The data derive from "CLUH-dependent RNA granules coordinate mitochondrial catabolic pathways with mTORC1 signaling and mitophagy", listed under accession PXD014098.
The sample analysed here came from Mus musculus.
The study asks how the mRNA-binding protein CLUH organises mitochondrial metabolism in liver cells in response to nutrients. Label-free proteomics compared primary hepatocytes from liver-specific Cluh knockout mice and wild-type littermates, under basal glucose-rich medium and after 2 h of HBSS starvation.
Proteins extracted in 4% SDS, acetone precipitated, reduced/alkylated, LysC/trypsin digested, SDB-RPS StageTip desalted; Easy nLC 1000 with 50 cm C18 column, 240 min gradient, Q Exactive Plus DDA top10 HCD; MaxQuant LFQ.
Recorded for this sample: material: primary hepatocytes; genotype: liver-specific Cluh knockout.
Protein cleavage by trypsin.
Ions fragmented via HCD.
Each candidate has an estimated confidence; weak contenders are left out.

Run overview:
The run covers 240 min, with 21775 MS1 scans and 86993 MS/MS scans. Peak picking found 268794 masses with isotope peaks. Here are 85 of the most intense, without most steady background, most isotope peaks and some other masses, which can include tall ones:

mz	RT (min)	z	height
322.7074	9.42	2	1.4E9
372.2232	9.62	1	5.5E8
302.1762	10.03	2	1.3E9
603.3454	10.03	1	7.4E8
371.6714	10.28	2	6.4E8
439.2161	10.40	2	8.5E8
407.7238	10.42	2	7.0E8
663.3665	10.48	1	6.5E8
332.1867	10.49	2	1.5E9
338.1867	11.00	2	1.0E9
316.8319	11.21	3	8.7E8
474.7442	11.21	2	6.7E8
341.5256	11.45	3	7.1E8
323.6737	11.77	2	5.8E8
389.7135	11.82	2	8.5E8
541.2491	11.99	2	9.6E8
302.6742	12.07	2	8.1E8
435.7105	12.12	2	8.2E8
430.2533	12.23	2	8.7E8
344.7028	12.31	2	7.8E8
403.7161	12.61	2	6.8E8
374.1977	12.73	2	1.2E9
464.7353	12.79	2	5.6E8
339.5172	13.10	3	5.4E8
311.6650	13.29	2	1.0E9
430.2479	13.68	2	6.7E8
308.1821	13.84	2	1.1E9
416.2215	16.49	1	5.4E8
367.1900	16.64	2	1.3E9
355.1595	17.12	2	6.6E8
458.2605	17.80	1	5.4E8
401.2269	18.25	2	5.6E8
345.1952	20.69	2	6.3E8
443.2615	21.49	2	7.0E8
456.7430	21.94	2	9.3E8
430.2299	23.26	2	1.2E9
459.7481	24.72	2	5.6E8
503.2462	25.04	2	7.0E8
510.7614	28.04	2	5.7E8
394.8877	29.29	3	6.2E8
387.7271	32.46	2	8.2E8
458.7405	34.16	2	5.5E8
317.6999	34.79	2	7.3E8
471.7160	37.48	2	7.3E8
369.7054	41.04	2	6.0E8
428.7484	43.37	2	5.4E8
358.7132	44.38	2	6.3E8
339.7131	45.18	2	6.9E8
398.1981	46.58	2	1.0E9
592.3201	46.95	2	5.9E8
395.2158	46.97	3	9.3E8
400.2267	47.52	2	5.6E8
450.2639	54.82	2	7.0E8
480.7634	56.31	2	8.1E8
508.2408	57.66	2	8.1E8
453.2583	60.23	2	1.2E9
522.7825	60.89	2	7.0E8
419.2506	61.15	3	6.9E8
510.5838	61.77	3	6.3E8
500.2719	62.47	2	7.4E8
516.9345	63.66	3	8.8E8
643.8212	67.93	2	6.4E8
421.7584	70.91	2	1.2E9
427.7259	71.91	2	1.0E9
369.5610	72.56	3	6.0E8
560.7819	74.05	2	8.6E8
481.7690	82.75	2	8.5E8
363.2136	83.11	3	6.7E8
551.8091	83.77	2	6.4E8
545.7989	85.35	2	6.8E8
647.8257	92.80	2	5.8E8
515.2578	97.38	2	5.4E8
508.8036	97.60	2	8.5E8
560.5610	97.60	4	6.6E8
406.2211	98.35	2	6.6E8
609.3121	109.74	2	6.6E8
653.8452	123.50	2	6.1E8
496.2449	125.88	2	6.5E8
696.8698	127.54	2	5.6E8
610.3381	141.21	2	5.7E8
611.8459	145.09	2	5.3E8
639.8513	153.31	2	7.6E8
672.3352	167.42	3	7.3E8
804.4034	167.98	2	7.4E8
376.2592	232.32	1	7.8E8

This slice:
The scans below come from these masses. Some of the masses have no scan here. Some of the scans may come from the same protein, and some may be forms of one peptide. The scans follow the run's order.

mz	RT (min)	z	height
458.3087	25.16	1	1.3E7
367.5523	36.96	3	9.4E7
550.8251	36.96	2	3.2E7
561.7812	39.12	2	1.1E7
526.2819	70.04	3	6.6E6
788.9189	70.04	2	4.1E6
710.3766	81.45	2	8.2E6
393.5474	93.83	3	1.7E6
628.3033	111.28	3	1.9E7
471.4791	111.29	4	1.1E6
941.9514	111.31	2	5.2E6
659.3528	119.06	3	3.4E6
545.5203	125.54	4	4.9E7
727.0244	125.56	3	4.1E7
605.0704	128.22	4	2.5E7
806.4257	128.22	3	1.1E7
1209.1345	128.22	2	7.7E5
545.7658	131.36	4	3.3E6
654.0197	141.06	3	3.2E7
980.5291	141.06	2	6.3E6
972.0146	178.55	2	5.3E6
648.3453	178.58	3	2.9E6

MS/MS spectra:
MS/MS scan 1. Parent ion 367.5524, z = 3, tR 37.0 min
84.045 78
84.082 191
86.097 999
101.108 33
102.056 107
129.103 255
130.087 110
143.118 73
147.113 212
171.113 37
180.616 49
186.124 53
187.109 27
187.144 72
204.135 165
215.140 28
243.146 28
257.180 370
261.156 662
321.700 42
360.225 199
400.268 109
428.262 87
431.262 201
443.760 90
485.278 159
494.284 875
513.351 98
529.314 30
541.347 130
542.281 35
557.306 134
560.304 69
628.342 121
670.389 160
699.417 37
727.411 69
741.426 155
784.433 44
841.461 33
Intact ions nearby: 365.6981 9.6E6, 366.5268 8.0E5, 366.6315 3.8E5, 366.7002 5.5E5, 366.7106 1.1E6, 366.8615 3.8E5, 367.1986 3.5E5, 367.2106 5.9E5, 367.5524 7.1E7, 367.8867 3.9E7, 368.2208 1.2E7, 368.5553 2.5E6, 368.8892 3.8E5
Explained peaks: 147.113 [y1 +K] | 204.135 [y2 +G] | 261.156 [y3 +G] | 360.225 [y4 +V] | 180.616 [y4²⁺] | 431.262 [y5 +A] | 560.304 [y6 +E] | 443.760 [y9²⁺ +RGI] | 494.284 [y10²⁺ +T] | 215.140 [b2 +IT] | 186.124 [b3²⁺ +R] | 428.262 [b4 +G] | 541.347 [b5 +I] | 670.389 [b6 +E] | 741.426 [b7 +A] | 129.103 [y1-H2O] | 130.087 [y1-NH3] | 187.109 [y2-NH3] | 243.146 [y3-H2O] | 485.278 [y10-H2O²⁺] | 187.144 [a2] | 400.268 [a4] | 513.351 [a5] | 143.118 [internal-GI-CO] | 171.113 [internal-GI] | 84.045 [immonium E-H2O] | 84.082 [immonium K-NH3] | 86.097 [immonium L/I] | 101.108 [immonium K] | 102.056 [immonium E]
Likeliest peptide: ITRGIEAVGGK (prob. 0.99)

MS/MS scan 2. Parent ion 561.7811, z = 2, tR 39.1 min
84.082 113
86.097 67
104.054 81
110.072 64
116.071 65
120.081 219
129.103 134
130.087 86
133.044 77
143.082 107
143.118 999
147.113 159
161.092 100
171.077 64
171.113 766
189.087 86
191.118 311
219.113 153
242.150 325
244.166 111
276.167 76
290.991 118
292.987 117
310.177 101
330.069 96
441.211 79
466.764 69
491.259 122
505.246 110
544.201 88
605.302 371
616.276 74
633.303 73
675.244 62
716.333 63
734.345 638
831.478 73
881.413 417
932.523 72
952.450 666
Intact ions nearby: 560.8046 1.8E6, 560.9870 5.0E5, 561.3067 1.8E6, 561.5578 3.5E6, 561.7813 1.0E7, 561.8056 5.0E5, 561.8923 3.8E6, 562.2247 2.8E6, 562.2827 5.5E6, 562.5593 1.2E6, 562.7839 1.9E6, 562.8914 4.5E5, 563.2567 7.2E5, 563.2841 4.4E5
Explained peaks: 276.167 [y2 +TR] | 491.259 [y4 +SQ] | 605.302 [y5 +N] | 734.345 [y6 +Q[Deamidated]] | 881.413 [y7 +F] | 441.211 [y7²⁺] | 952.450 [y8 +A] | 171.113 [b2 +AV] | 242.150 [b3 +A] | 716.333 [y6-H2O] | 143.118 [a2] | 191.118 [internal-AF-CO] | 219.113 [internal-AF] | 120.081 [immonium F]
Likeliest peptide: AVAFQ[Deamidated]NSQTR (prob. 0.98)

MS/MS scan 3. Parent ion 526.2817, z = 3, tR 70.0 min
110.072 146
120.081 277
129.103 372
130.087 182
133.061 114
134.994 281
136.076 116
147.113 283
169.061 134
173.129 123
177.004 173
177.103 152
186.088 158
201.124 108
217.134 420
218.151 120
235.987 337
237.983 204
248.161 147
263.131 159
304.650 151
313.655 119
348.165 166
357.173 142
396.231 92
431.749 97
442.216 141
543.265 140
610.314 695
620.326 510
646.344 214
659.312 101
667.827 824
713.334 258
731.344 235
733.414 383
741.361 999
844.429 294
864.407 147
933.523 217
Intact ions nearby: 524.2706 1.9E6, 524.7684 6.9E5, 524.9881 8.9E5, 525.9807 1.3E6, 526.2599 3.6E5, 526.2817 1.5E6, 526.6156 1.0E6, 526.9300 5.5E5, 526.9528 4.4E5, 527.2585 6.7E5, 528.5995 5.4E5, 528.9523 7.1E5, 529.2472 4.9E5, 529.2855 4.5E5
Explained peaks: 147.113 [y1 +K] | 218.151 [y2 +A] | 620.326 [y6] | 733.414 [y7 +L] | 933.523 [y9 +SL] | 442.216 [b4] | 543.265 [b5 +T] | 731.344 [b7 +TS] | 844.429 [b8 +L] | 129.103 [y1-H2O] | 130.087 [y1-NH3] | 201.124 [y2-NH3] | 263.131 [b5-H2O²⁺] | 313.655 [b6-H2O²⁺] | 713.334 [b7-H2O] | 357.173 [b7-H2O²⁺]
Likeliest peptide: RGNNTTSLLSQ[Deamidated]SVAK (prob. 0.95)

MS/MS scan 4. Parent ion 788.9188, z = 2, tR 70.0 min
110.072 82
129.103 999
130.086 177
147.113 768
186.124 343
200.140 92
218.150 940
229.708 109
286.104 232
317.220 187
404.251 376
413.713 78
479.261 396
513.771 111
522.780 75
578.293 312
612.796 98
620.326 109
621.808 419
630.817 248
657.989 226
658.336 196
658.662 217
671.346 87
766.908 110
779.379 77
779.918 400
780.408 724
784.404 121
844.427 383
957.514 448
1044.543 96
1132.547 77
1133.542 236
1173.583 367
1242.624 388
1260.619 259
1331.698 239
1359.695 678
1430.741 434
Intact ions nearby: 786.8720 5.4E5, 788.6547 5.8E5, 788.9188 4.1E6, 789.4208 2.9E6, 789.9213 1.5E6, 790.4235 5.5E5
Same neutral mass as scan 3, at another charge and at about the same time. Shared peaks include scan 3's b8, y1, y2 and y6.
Explained peaks: 147.113 [y1 +K] | 218.150 [y2 +A] | 317.220 [y3 +V] | 404.251 [y4 +S] | 620.326 [y6 +SQ[Deamidated]] | 844.427 [b8] | 957.514 [b9 +L] | 479.261 [b9²⁺] | 1044.543 [b10 +S] | 522.780 [b10²⁺] | 1173.583 [b11 +Q[Deamidated]] | 1260.619 [b12 +S] | 630.817 [b12²⁺] | 1359.695 [b13 +V] | 1430.741 [b14 +A] | 129.103 [y1-H2O] | 130.086 [y1-NH3] | 200.140 [y2-H2O] | 413.713 [b8-H2O²⁺] | 513.771 [b10-H2O²⁺] | 578.293 [b11-H2O²⁺] | 1242.624 [b12-H2O] | 621.808 [b12-H2O²⁺] | 671.346 [b13-H2O²⁺] | 1331.698 [a13] | 779.918 [parent-H2O²⁺] | 780.408 [parent-NH3²⁺]
Likeliest peptide: RGNNTTSLLSQ[Deamidated]SVAK (prob. 0.99)

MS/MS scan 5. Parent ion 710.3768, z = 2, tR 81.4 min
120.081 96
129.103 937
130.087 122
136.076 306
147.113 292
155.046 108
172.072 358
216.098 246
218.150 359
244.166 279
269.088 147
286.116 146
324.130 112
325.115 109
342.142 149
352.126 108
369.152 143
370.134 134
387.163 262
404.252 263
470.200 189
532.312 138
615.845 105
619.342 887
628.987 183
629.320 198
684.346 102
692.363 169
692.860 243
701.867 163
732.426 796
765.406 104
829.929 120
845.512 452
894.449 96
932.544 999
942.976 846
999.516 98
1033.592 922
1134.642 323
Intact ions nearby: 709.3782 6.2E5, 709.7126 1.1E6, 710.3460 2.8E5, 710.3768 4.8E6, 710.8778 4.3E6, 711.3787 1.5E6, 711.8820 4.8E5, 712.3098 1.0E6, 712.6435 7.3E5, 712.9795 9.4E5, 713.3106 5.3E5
Relative to scan 4, the neutral mass is about 157.08 Da lighter. Recurring here: that scan's y1, y2 and y4.
Explained peaks: 147.113 [y1 +K] | 218.150 [y2 +A] | 404.252 [y4 +SV] | 532.312 [y5 +Q] | 619.342 [y6 +S] | 732.426 [y7 +L] | 845.512 [y8 +L] | 932.544 [y9 +S] | 1033.592 [y10 +T] | 1134.642 [y11 +T] | 172.072 [b2 +GN] | 286.116 [b3 +N] | 387.163 [b4 +T] | 129.103 [y1-H2O] | 130.087 [y1-NH3] | 615.845 [y12-H2O²⁺] | 155.046 [b2-NH3] | 269.088 [b3-NH3] | 369.152 [b4-H2O] | 370.134 [b4-NH3] | 470.200 [b5-H2O] | 701.867 [parent-NH3²⁺] | 216.098 [internal-NT]
Likeliest peptide: GNNTTSLLSQSVAK (prob. 0.99)

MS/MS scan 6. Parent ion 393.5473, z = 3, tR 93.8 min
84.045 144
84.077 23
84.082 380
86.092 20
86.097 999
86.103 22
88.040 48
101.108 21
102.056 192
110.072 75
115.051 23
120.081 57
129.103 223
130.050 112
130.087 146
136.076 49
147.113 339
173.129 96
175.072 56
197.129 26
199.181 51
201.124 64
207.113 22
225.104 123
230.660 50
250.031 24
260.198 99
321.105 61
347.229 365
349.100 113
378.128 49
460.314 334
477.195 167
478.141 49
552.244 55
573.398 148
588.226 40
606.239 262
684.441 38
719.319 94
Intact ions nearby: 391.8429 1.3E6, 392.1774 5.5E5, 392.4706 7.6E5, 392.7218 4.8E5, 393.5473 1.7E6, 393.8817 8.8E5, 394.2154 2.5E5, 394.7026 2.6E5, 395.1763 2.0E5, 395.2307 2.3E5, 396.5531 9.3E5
Explained peaks: 147.113 [y1 +K] | 260.198 [y2 +L] | 347.229 [y3 +S] | 460.314 [y4 +I] | 230.660 [y4²⁺] | 573.398 [y5 +I] | 378.128 [b3 +DFD] | 606.239 [b5 +LD] | 719.319 [b6 +I] | 129.103 [y1-H2O] | 130.087 [y1-NH3] | 588.226 [b5-H2O] | 88.040 [a1] | 173.129 [internal-IS-CO] | 201.124 [internal-IS] | 84.082 [immonium K-NH3] | 86.097 [immonium L/I] | 101.108 [immonium K] | 120.081 [immonium F]
Likeliest peptide: DFDLDIISLK (prob. 0.99)

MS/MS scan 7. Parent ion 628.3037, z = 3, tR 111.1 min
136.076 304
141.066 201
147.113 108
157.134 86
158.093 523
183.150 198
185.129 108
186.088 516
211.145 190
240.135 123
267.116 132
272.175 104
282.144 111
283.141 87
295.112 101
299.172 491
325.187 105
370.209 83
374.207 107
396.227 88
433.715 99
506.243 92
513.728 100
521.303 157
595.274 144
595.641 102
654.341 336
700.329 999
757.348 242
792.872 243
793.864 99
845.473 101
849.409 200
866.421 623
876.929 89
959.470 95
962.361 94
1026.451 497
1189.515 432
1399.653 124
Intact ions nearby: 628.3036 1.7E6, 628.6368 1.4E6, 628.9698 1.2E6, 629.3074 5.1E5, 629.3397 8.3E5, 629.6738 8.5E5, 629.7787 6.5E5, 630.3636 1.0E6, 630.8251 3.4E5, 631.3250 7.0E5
Explained peaks: 147.113 [y1 +K] | 654.341 [y5] | 866.421 [y7 +PD] | 433.715 [y7²⁺] | 1026.451 [y8 +C[Carbamidomethyl]] | 513.728 [y8²⁺] | 1189.515 [y9 +Y] | 1399.653 [y11 +PL] | 700.329 [y11²⁺] | 757.348 [y12²⁺ +N] | 792.872 [y13²⁺ +A] | 849.409 [y14²⁺ +L] | 186.088 [b2 +NA] | 299.172 [b3 +L] | 370.209 [b4 +A] | 282.144 [b3-NH3] | 158.093 [a2] | 157.134 [internal-AL-CO] | 183.150 [internal-PL-CO] | 185.129 [internal-AL] | 211.145 [internal-PL] | 283.141 [internal-ANP] | 325.187 [internal-NPL] | 374.207 [internal-PLY] | 396.227 [internal-LANP] | 136.076 [immonium Y]
Likeliest peptide: NALANPLYC[Carbamidomethyl]PDYRMGK (prob. 0.99)

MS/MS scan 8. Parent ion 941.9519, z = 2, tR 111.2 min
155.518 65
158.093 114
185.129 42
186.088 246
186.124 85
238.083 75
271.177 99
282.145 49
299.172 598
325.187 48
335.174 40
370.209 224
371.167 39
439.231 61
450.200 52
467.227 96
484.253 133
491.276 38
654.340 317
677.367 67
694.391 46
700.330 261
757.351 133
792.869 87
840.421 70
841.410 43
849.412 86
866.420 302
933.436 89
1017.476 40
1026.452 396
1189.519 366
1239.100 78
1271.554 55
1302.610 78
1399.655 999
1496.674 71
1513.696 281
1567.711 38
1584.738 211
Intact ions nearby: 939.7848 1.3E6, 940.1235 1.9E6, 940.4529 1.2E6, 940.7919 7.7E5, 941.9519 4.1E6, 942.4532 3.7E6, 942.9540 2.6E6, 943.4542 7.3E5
The same neutral mass as scan 7, at another charge and at about the same time. The peaks in common include that scan's y7, y8, y9, y11, y11²⁺, y12²⁺, y13²⁺ and y14²⁺.
Explained peaks: 335.174 [y3 +MGK] | 491.276 [y4 +R] | 654.340 [y5 +Y] | 866.420 [y7 +PD] | 1026.452 [y8 +C[Carbamidomethyl]] | 1189.519 [y9 +Y] | 1302.610 [y10 +L] | 1399.655 [y11 +P] | 700.330 [y11²⁺] | 1513.696 [y12 +N] | 757.351 [y12²⁺] | 1584.738 [y13 +A] | 792.869 [y13²⁺] | 849.412 [y14²⁺ +L] | 186.088 [b2 +NA] | 299.172 [b3 +L] | 370.209 [b4 +A] | 484.253 [b5 +N] | 694.391 [b7 +PL] | 1017.476 [b9 +YC[Carbamidomethyl]] | 186.124 [y2-H2O] | 1496.674 [y12-NH3] | 1567.711 [y13-NH3] | 282.145 [b3-NH3] | 467.227 [b5-NH3] | 677.367 [b7-NH3] | 840.421 [b8-NH3] | 158.093 [a2] | 271.177 [a3] | 933.436 [parent-NH3²⁺] | 185.129 [internal-AL] | 325.187 [internal-NPL]
Likeliest peptide: NALANPLYC[Carbamidomethyl]PDYRMGK (prob. 0.99)

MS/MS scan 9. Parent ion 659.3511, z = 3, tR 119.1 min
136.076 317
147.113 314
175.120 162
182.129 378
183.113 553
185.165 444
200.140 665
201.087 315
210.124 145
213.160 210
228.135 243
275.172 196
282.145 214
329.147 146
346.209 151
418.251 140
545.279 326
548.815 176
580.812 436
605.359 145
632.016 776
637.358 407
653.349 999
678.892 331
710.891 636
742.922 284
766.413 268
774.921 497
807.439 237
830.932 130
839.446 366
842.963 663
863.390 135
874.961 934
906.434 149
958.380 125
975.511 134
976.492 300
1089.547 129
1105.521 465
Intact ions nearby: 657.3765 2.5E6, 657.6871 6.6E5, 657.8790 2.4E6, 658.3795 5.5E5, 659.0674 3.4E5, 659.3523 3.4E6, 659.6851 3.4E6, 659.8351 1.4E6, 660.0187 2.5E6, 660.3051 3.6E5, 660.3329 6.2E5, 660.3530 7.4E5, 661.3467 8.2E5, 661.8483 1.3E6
Explained peaks: 147.113 [y1 +K] | 275.172 [y3 +GA] | 346.209 [y4 +A] | 580.812 [y12²⁺] | 637.358 [y13²⁺ +L] | 710.891 [y14²⁺ +F] | 774.921 [y15²⁺ +Q] | 839.446 [y16²⁺ +E] | 874.961 [y17²⁺ +A] | 228.135 [b2 +QV] | 548.815 [y12-CH4SO²⁺] | 605.359 [y13-CH4SO²⁺] | 678.892 [y14-CH4SO²⁺] | 742.922 [y15-CH4SO²⁺] | 766.413 [y15-NH3²⁺] | 807.439 [y16-CH4SO²⁺] | 830.932 [y16-NH3²⁺] | 842.963 [y17-CH4SO²⁺] | 210.124 [b2-H2O] | 282.145 [b3-NH3] | 200.140 [a2] | 653.349 [parent-H2O³⁺] | 201.087 [internal-AE] | 329.147 [internal-AEQ]
Likeliest peptide: QVAEQFLNM[Oxidation]RGGLGLAGAK (prob. 0.99)

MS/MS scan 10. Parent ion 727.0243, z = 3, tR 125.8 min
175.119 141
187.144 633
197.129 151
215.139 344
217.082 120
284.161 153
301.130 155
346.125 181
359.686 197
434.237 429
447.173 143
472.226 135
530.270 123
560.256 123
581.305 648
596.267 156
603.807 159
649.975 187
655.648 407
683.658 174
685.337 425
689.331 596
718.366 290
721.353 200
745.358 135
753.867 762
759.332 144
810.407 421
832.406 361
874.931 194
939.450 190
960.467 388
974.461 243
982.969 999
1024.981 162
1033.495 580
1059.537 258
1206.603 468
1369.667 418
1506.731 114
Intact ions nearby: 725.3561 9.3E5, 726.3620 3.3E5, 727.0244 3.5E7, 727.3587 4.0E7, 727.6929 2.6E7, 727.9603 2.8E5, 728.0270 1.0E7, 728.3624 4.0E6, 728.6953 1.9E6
Explained peaks: 175.119 [y1 +R] | 434.237 [y4 +TSA] | 581.305 [y5 +F] | 718.366 [y6 +H] | 359.686 [y6²⁺] | 832.406 [y7 +N] | 960.467 [y8 +Q] | 1059.537 [y9 +V] | 530.270 [y9²⁺] | 1206.603 [y10 +F] | 603.807 [y10²⁺] | 1369.667 [y11 +Y] | 685.337 [y11²⁺] | 1506.731 [y12 +H] | 753.867 [y12²⁺] | 874.931 [y14²⁺ +EL] | 939.450 [y15²⁺ +E] | 982.969 [y16²⁺ +S] | 655.648 [y16³⁺] | 1033.495 [y17²⁺ +T] | 689.331 [y17³⁺] | 215.139 [b2 +IT] | 560.256 [b5 +SEE] | 810.407 [b7 +LH] | 472.226 [y8-NH3²⁺] | 745.358 [y12-NH3²⁺] | 974.461 [y16-NH3²⁺] | 1024.981 [y17-NH3²⁺] | 197.129 [b2-H2O] | 284.161 [b3-H2O] | 187.144 [a2] | 721.353 [parent-NH3³⁺] | 217.082 [internal-SE] | 301.130 [internal-HY] | 346.125 [internal-SEE] | 447.173 [internal-TSEE]
Likeliest peptide: ITSEELHYFVQNHFTSAR (prob. 0.99)

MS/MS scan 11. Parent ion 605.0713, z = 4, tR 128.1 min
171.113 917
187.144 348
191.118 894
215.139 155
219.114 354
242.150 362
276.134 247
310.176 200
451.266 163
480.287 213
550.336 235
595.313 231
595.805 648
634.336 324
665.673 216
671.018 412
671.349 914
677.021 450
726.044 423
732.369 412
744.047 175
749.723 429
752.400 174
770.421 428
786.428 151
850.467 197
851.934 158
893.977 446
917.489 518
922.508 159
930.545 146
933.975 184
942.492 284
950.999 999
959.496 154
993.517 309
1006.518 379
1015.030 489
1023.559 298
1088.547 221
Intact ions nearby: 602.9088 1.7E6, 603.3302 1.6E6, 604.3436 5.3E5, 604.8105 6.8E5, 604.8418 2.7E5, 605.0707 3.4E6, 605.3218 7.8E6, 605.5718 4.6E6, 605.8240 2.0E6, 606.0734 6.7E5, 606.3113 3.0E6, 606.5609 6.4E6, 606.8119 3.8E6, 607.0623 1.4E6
Explained peaks: 310.176 [y2 +YK] | 480.287 [y4 +VA] | 595.313 [y5 +D] | 732.369 [y6 +H] | 959.496 [y8 +NL] | 1088.547 [y9 +E] | 786.428 [y13²⁺] | 850.467 [y14²⁺ +Q] | 893.977 [y15²⁺ +S] | 950.999 [y16²⁺ +N] | 634.336 [y16³⁺] | 1015.030 [y17²⁺ +Q] | 677.021 [y17³⁺] | 726.044 [y18³⁺ +F] | 749.723 [y19³⁺ +A] | 171.113 [b2 +AV] | 242.150 [b3 +A] | 942.492 [y16-NH3²⁺] | 1006.518 [y17-NH3²⁺] | 191.118 [internal-AF-CO] | 219.114 [internal-AF] | 276.134 [internal-FQ]
Likeliest peptide: AVAFQNSQTRIIENLHDVAYK (prob. 0.99)

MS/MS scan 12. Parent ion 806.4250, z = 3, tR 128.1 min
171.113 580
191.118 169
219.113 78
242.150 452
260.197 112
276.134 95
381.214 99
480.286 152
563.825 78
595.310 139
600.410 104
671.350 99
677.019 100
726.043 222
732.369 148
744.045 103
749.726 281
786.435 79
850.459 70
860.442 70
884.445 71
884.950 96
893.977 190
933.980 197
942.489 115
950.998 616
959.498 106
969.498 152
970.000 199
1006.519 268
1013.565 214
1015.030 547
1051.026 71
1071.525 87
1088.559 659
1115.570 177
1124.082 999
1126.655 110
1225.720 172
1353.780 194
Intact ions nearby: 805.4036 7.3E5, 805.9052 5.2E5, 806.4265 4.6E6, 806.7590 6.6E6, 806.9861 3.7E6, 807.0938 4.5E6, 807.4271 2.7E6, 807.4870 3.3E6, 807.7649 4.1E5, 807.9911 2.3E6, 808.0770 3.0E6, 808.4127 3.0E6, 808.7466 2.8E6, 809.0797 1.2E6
The same neutral mass as scan 11, in a different charge state and at about the same time. The peaks in common include that scan's y8, y13²⁺, y14²⁺, y15²⁺, y16²⁺, y17²⁺, y18³⁺ and y19³⁺.
Explained peaks: 381.214 [y3 +AYK] | 480.286 [y4 +V] | 595.310 [y5 +D] | 732.369 [y6 +H] | 959.498 [y8 +NL] | 786.435 [y13²⁺] | 850.459 [y14²⁺ +Q] | 893.977 [y15²⁺ +S] | 950.998 [y16²⁺ +N] | 1015.030 [y17²⁺ +Q] | 1088.559 [y18²⁺ +F] | 726.043 [y18³⁺] | 1124.082 [y19²⁺ +A] | 749.726 [y19³⁺] | 171.113 [b2 +AV] | 242.150 [b3 +A] | 969.498 [b17²⁺] | 942.489 [y16-NH3²⁺] | 1006.519 [y17-NH3²⁺] | 1115.570 [y19-NH3²⁺] | 191.118 [internal-AF-CO] | 219.113 [internal-AF] | 276.134 [internal-FQ] | 970.000 [b17²⁺ isotope]
Likeliest peptide: AVAFQNSQTRIIENLHDVAYK (prob. 0.99)
Another precursor seems to contribute: IVVTRSEIDLVQIK [z=2] - 260.197 [y2] | 600.410 [y5] | 1013.565 [b9] | 1126.655 [b10] | 1225.720 [b11] | 1353.780 [b12]

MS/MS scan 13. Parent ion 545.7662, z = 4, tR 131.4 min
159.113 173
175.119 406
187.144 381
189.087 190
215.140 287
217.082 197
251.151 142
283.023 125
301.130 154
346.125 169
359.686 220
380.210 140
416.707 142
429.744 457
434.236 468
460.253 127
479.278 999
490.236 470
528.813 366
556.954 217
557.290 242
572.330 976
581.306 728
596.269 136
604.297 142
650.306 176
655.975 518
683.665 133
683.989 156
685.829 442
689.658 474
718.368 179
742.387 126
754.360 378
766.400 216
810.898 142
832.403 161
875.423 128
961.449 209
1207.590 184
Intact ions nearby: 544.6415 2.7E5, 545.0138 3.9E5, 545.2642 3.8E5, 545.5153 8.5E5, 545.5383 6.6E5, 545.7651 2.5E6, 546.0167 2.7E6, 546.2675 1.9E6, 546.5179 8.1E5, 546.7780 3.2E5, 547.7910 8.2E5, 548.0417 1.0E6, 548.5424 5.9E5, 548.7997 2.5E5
Compared with scan 10, the neutral mass is about 0.98 Da heavier. Shared peaks include that scan's b2, y1, y4, y5, y6, y6²⁺ and y7. Shifted by that mass, divided by the ion's charge: scan 10's y8 to 961.449, y10 to 1207.590, y10²⁺ to 604.297, y11²⁺ to 685.829, y12²⁺ to 754.360.
Explained peaks: 175.119 [y1 +R] | 434.236 [y4 +TSA] | 581.306 [y5 +F] | 718.368 [y6 +H] | 359.686 [y6²⁺] | 832.403 [y7 +N] | 416.707 [y7²⁺] | 961.449 [y8 +Q[Deamidated]] | 1207.590 [y10 +FV] | 604.297 [y10²⁺] | 685.829 [y11²⁺ +Y] | 754.360 [y12²⁺ +H] | 810.898 [y13²⁺ +L] | 875.423 [y14²⁺ +E] | 655.975 [y16³⁺ +SE] | 689.658 [y17³⁺ +T] | 215.140 [b2 +IT] | 187.144 [a2] | 189.087 [internal-TS] | 217.082 [internal-SE] | 251.151 [internal-LH] | 301.130 [internal-HY] | 346.125 [internal-SEE]
Likeliest peptide: ITSEELHYFVQ[Deamidated]NHFTSAR (prob. 0.98)

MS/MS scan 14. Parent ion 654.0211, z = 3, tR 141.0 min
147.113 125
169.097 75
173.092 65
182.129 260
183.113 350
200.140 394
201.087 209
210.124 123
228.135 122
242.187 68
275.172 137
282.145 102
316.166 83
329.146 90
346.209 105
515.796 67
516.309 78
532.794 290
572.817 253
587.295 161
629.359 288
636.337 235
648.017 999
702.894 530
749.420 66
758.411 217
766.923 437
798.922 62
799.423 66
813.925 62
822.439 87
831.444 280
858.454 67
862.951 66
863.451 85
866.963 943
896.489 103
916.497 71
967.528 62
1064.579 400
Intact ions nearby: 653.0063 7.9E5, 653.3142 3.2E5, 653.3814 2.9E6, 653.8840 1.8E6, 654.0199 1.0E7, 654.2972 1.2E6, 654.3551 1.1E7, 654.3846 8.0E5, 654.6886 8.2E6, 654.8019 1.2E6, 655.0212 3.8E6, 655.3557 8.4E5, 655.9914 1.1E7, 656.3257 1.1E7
Compared with scan 9, this peptide measures about 15.99 Da lighter. Recurring here: scan 9's b2, y1, y3 and y4. Moved by the same mass, divided by the ion's charge: scan 9's y12²⁺ to 572.817, y13²⁺ to 629.359, y14²⁺ to 702.894, y15²⁺ to 766.923, y16²⁺ to 831.444.
Explained peaks: 147.113 [y1 +K] | 275.172 [y3 +GA] | 346.209 [y4 +A] | 515.796 [y11²⁺] | 572.817 [y12²⁺ +N] | 629.359 [y13²⁺ +L] | 702.894 [y14²⁺ +F] | 766.923 [y15²⁺ +Q] | 831.444 [y16²⁺ +E] | 866.963 [y17²⁺ +A] | 916.497 [y18²⁺ +V] | 228.135 [b2 +QV] | 758.411 [y15-NH3²⁺] | 822.439 [y16-H2O²⁺] | 858.454 [y17-NH3²⁺] | 210.124 [b2-H2O] | 282.145 [b3-NH3] | 798.922 [b15-H2O²⁺] | 862.951 [b17-H2O²⁺] | 200.140 [a2] | 648.017 [parent-H2O³⁺] | 173.092 [internal-AE-CO] | 201.087 [internal-AE] | 329.146 [internal-AEQ] | 799.423 [b15-H2O²⁺ isotope] | 863.451 [b17-H2O²⁺ isotope]
Likeliest peptide: QVAEQFLNMRGGLGLAGAK (prob. 0.99)

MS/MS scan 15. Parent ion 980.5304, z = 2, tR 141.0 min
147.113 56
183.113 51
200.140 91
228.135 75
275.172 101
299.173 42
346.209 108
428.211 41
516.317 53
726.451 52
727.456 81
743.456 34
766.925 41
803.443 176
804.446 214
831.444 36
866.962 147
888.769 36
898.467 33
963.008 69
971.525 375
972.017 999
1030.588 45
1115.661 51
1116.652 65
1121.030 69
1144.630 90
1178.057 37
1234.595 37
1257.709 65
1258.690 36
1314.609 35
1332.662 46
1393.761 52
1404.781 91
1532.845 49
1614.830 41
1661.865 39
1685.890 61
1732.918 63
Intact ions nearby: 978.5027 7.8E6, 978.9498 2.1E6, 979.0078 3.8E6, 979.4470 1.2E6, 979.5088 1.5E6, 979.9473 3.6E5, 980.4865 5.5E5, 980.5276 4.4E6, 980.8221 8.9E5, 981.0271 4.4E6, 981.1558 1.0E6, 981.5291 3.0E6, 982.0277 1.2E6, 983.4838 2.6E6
The same neutral mass as scan 14, at another charge and at about the same time. The peaks in common include scan 14's b2, y1, y3, y4, y15²⁺, y16²⁺ and y17²⁺.
Explained peaks: 147.113 [y1 +K] | 275.172 [y3 +GA] | 346.209 [y4 +A] | 516.317 [y6 +GL] | 1030.588 [y11] | 1144.630 [y12 +N] | 1257.709 [y13 +L] | 1404.781 [y14 +F] | 1532.845 [y15 +Q] | 766.925 [y15²⁺] | 1661.865 [y16 +E] | 831.444 [y16²⁺] | 1732.918 [y17 +A] | 866.962 [y17²⁺] | 228.135 [b2 +QV] | 299.173 [b3 +A] | 428.211 [b4 +E] | 1614.830 [b15] | 1685.890 [b16 +A] | 898.467 [b18-H2O²⁺] | 200.140 [a2] | 971.525 [parent-H2O²⁺] | 972.017 [parent-NH3²⁺]
Likeliest peptide: QVAEQFLNMRGGLGLAGAK (prob. 0.99)

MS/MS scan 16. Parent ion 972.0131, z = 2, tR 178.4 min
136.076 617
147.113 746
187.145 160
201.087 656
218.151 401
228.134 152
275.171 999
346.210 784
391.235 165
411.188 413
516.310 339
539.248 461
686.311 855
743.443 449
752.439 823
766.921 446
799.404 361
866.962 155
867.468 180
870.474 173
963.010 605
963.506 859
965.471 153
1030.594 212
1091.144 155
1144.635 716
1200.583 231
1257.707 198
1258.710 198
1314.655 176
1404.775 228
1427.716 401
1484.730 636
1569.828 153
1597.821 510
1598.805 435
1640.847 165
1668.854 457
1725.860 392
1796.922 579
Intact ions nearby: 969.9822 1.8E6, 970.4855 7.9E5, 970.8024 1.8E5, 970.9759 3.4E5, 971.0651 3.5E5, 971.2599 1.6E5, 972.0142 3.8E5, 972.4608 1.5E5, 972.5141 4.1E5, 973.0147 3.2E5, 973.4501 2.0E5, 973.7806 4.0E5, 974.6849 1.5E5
Compared with scan 14, this peptide measures about 17.03 Da lighter. The peaks in common include that scan's y1, y3, y4, y15²⁺ and y17²⁺.
Explained peaks: 147.113 [y1 +K] | 218.151 [y2 +A] | 275.171 [y3 +G] | 346.210 [y4 +A] | 516.310 [y6 +GL] | 743.443 [y9 +GGL] | 1030.594 [y11 +MR] | 1144.635 [y12 +N] | 1257.707 [y13 +L] | 1404.775 [y14 +F] | 766.921 [y15²⁺ +Q] | 866.962 [y17²⁺ +AE] | 411.188 [b4] | 539.248 [b5 +Q] | 686.311 [b6 +F] | 799.404 [b7 +L] | 1200.583 [b10 +NMR] | 1427.716 [b13 +GGL] | 1484.730 [b14 +G] | 1597.821 [b15 +L] | 1668.854 [b16 +A] | 1725.860 [b17 +G] | 1796.922 [b18 +A] | 1569.828 [a15] | 963.010 [parent-H2O²⁺] | 963.506 [parent-NH3²⁺] | 201.087 [internal-AE] | 228.134 [internal-LN] | 867.468 [y17²⁺ isotope] | 1258.710 [y13 isotope]
Likeliest peptide: [Gln->pyro-Glu]-QVAEQFLNMRGGLGLAGAK (prob. 0.99)

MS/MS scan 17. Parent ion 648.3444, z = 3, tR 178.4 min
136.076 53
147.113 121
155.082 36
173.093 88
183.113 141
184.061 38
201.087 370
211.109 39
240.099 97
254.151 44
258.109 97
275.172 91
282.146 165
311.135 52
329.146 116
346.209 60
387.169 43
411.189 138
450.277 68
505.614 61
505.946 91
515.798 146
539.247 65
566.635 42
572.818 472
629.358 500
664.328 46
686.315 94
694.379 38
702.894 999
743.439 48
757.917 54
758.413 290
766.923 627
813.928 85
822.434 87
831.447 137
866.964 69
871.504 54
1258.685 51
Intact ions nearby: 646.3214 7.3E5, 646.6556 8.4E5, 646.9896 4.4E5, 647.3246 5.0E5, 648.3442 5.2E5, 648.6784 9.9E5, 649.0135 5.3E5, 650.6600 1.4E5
Same neutral mass as scan 16, in a different charge state and at about the same time. Recurring here: that scan's b5, b6, y1, y3, y4, y9, y15²⁺ and y17²⁺.
Explained peaks: 147.113 [y1 +K] | 275.172 [y3 +GA] | 346.209 [y4 +A] | 743.439 [y9] | 450.277 [y10²⁺ +R] | 515.798 [y11²⁺ +M] | 572.818 [y12²⁺ +N] | 629.358 [y13²⁺ +L] | 702.894 [y14²⁺ +F] | 766.923 [y15²⁺ +Q] | 831.447 [y16²⁺ +E] | 866.964 [y17²⁺ +A] | 211.109 [b2 +[Gln->pyro-Glu]-QV] | 282.146 [b3 +A] | 411.189 [b4 +E] | 539.247 [b5 +Q] | 686.315 [b6 +F] | 694.379 [y14-NH3²⁺] | 758.413 [y15-NH3²⁺] | 822.434 [y16-H2O²⁺] | 183.113 [a2] | 254.151 [a3] | 173.093 [internal-AE-CO] | 201.087 [internal-AE] | 240.099 [internal-EQ-H2O] | 258.109 [internal-EQ] | 311.135 [internal-AEQ-H2O] | 329.146 [internal-AEQ]
Likeliest peptide: [Gln->pyro-Glu]-QVAEQFLNMRGGLGLAGAK (prob. 0.99)

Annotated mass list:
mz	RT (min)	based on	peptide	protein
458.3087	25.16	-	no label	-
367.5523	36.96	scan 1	ITRGIEAVGGK	Uqcrc2
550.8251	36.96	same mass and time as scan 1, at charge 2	ITRGIEAVGGK	Uqcrc2
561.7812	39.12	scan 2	AVAFQ[Deamidated]NSQTR	Uqcrc2
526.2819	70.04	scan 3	RGNNTTSLLSQ[Deamidated]SVAK	Uqcrc2
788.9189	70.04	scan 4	RGNNTTSLLSQ[Deamidated]SVAK	Uqcrc2
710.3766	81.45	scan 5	GNNTTSLLSQSVAK	Uqcrc2
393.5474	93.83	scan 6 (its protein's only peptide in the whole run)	DFDLDIISLK	Grik1 (or a close relative) (rests on one peptide)
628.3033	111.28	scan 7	NALANPLYC[Carbamidomethyl]PDYRMGK	Uqcrc2
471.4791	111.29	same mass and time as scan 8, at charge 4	NALANPLYC[Carbamidomethyl]PDYRMGK	Uqcrc2
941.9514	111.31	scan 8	NALANPLYC[Carbamidomethyl]PDYRMGK	Uqcrc2
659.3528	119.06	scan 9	QVAEQFLNM[Oxidation]RGGLGLAGAK	Uqcrc2
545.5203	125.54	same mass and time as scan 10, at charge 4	ITSEELHYFVQNHFTSAR	Uqcrc2
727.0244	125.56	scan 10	ITSEELHYFVQNHFTSAR	Uqcrc2
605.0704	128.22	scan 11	AVAFQNSQTRIIENLHDVAYK	Uqcrc2
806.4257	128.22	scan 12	AVAFQNSQTRIIENLHDVAYK	Uqcrc2
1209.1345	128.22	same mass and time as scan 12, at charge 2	AVAFQNSQTRIIENLHDVAYK	Uqcrc2
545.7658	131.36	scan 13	ITSEELHYFVQ[Deamidated]NHFTSAR	Uqcrc2
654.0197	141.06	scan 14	QVAEQFLNMRGGLGLAGAK	Uqcrc2
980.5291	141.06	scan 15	QVAEQFLNMRGGLGLAGAK	Uqcrc2
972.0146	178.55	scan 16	[Gln->pyro-Glu]-QVAEQFLNMRGGLGLAGAK	Uqcrc2
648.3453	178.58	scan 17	[Gln->pyro-Glu]-QVAEQFLNMRGGLGLAGAK	Uqcrc2

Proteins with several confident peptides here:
- Scans 1, 2, 3, 4, 5, 7, 8, 9, 10, 11, 12, 13, 14, 15, 16 and 17: 8 peptides of Cytochrome b-c1 complex subunit 2, mitochondrial (Uqcrc2, Q9DB77). These scans cover residues 99-109, 163-217, 232-250 and 301-315 of its 453 residues.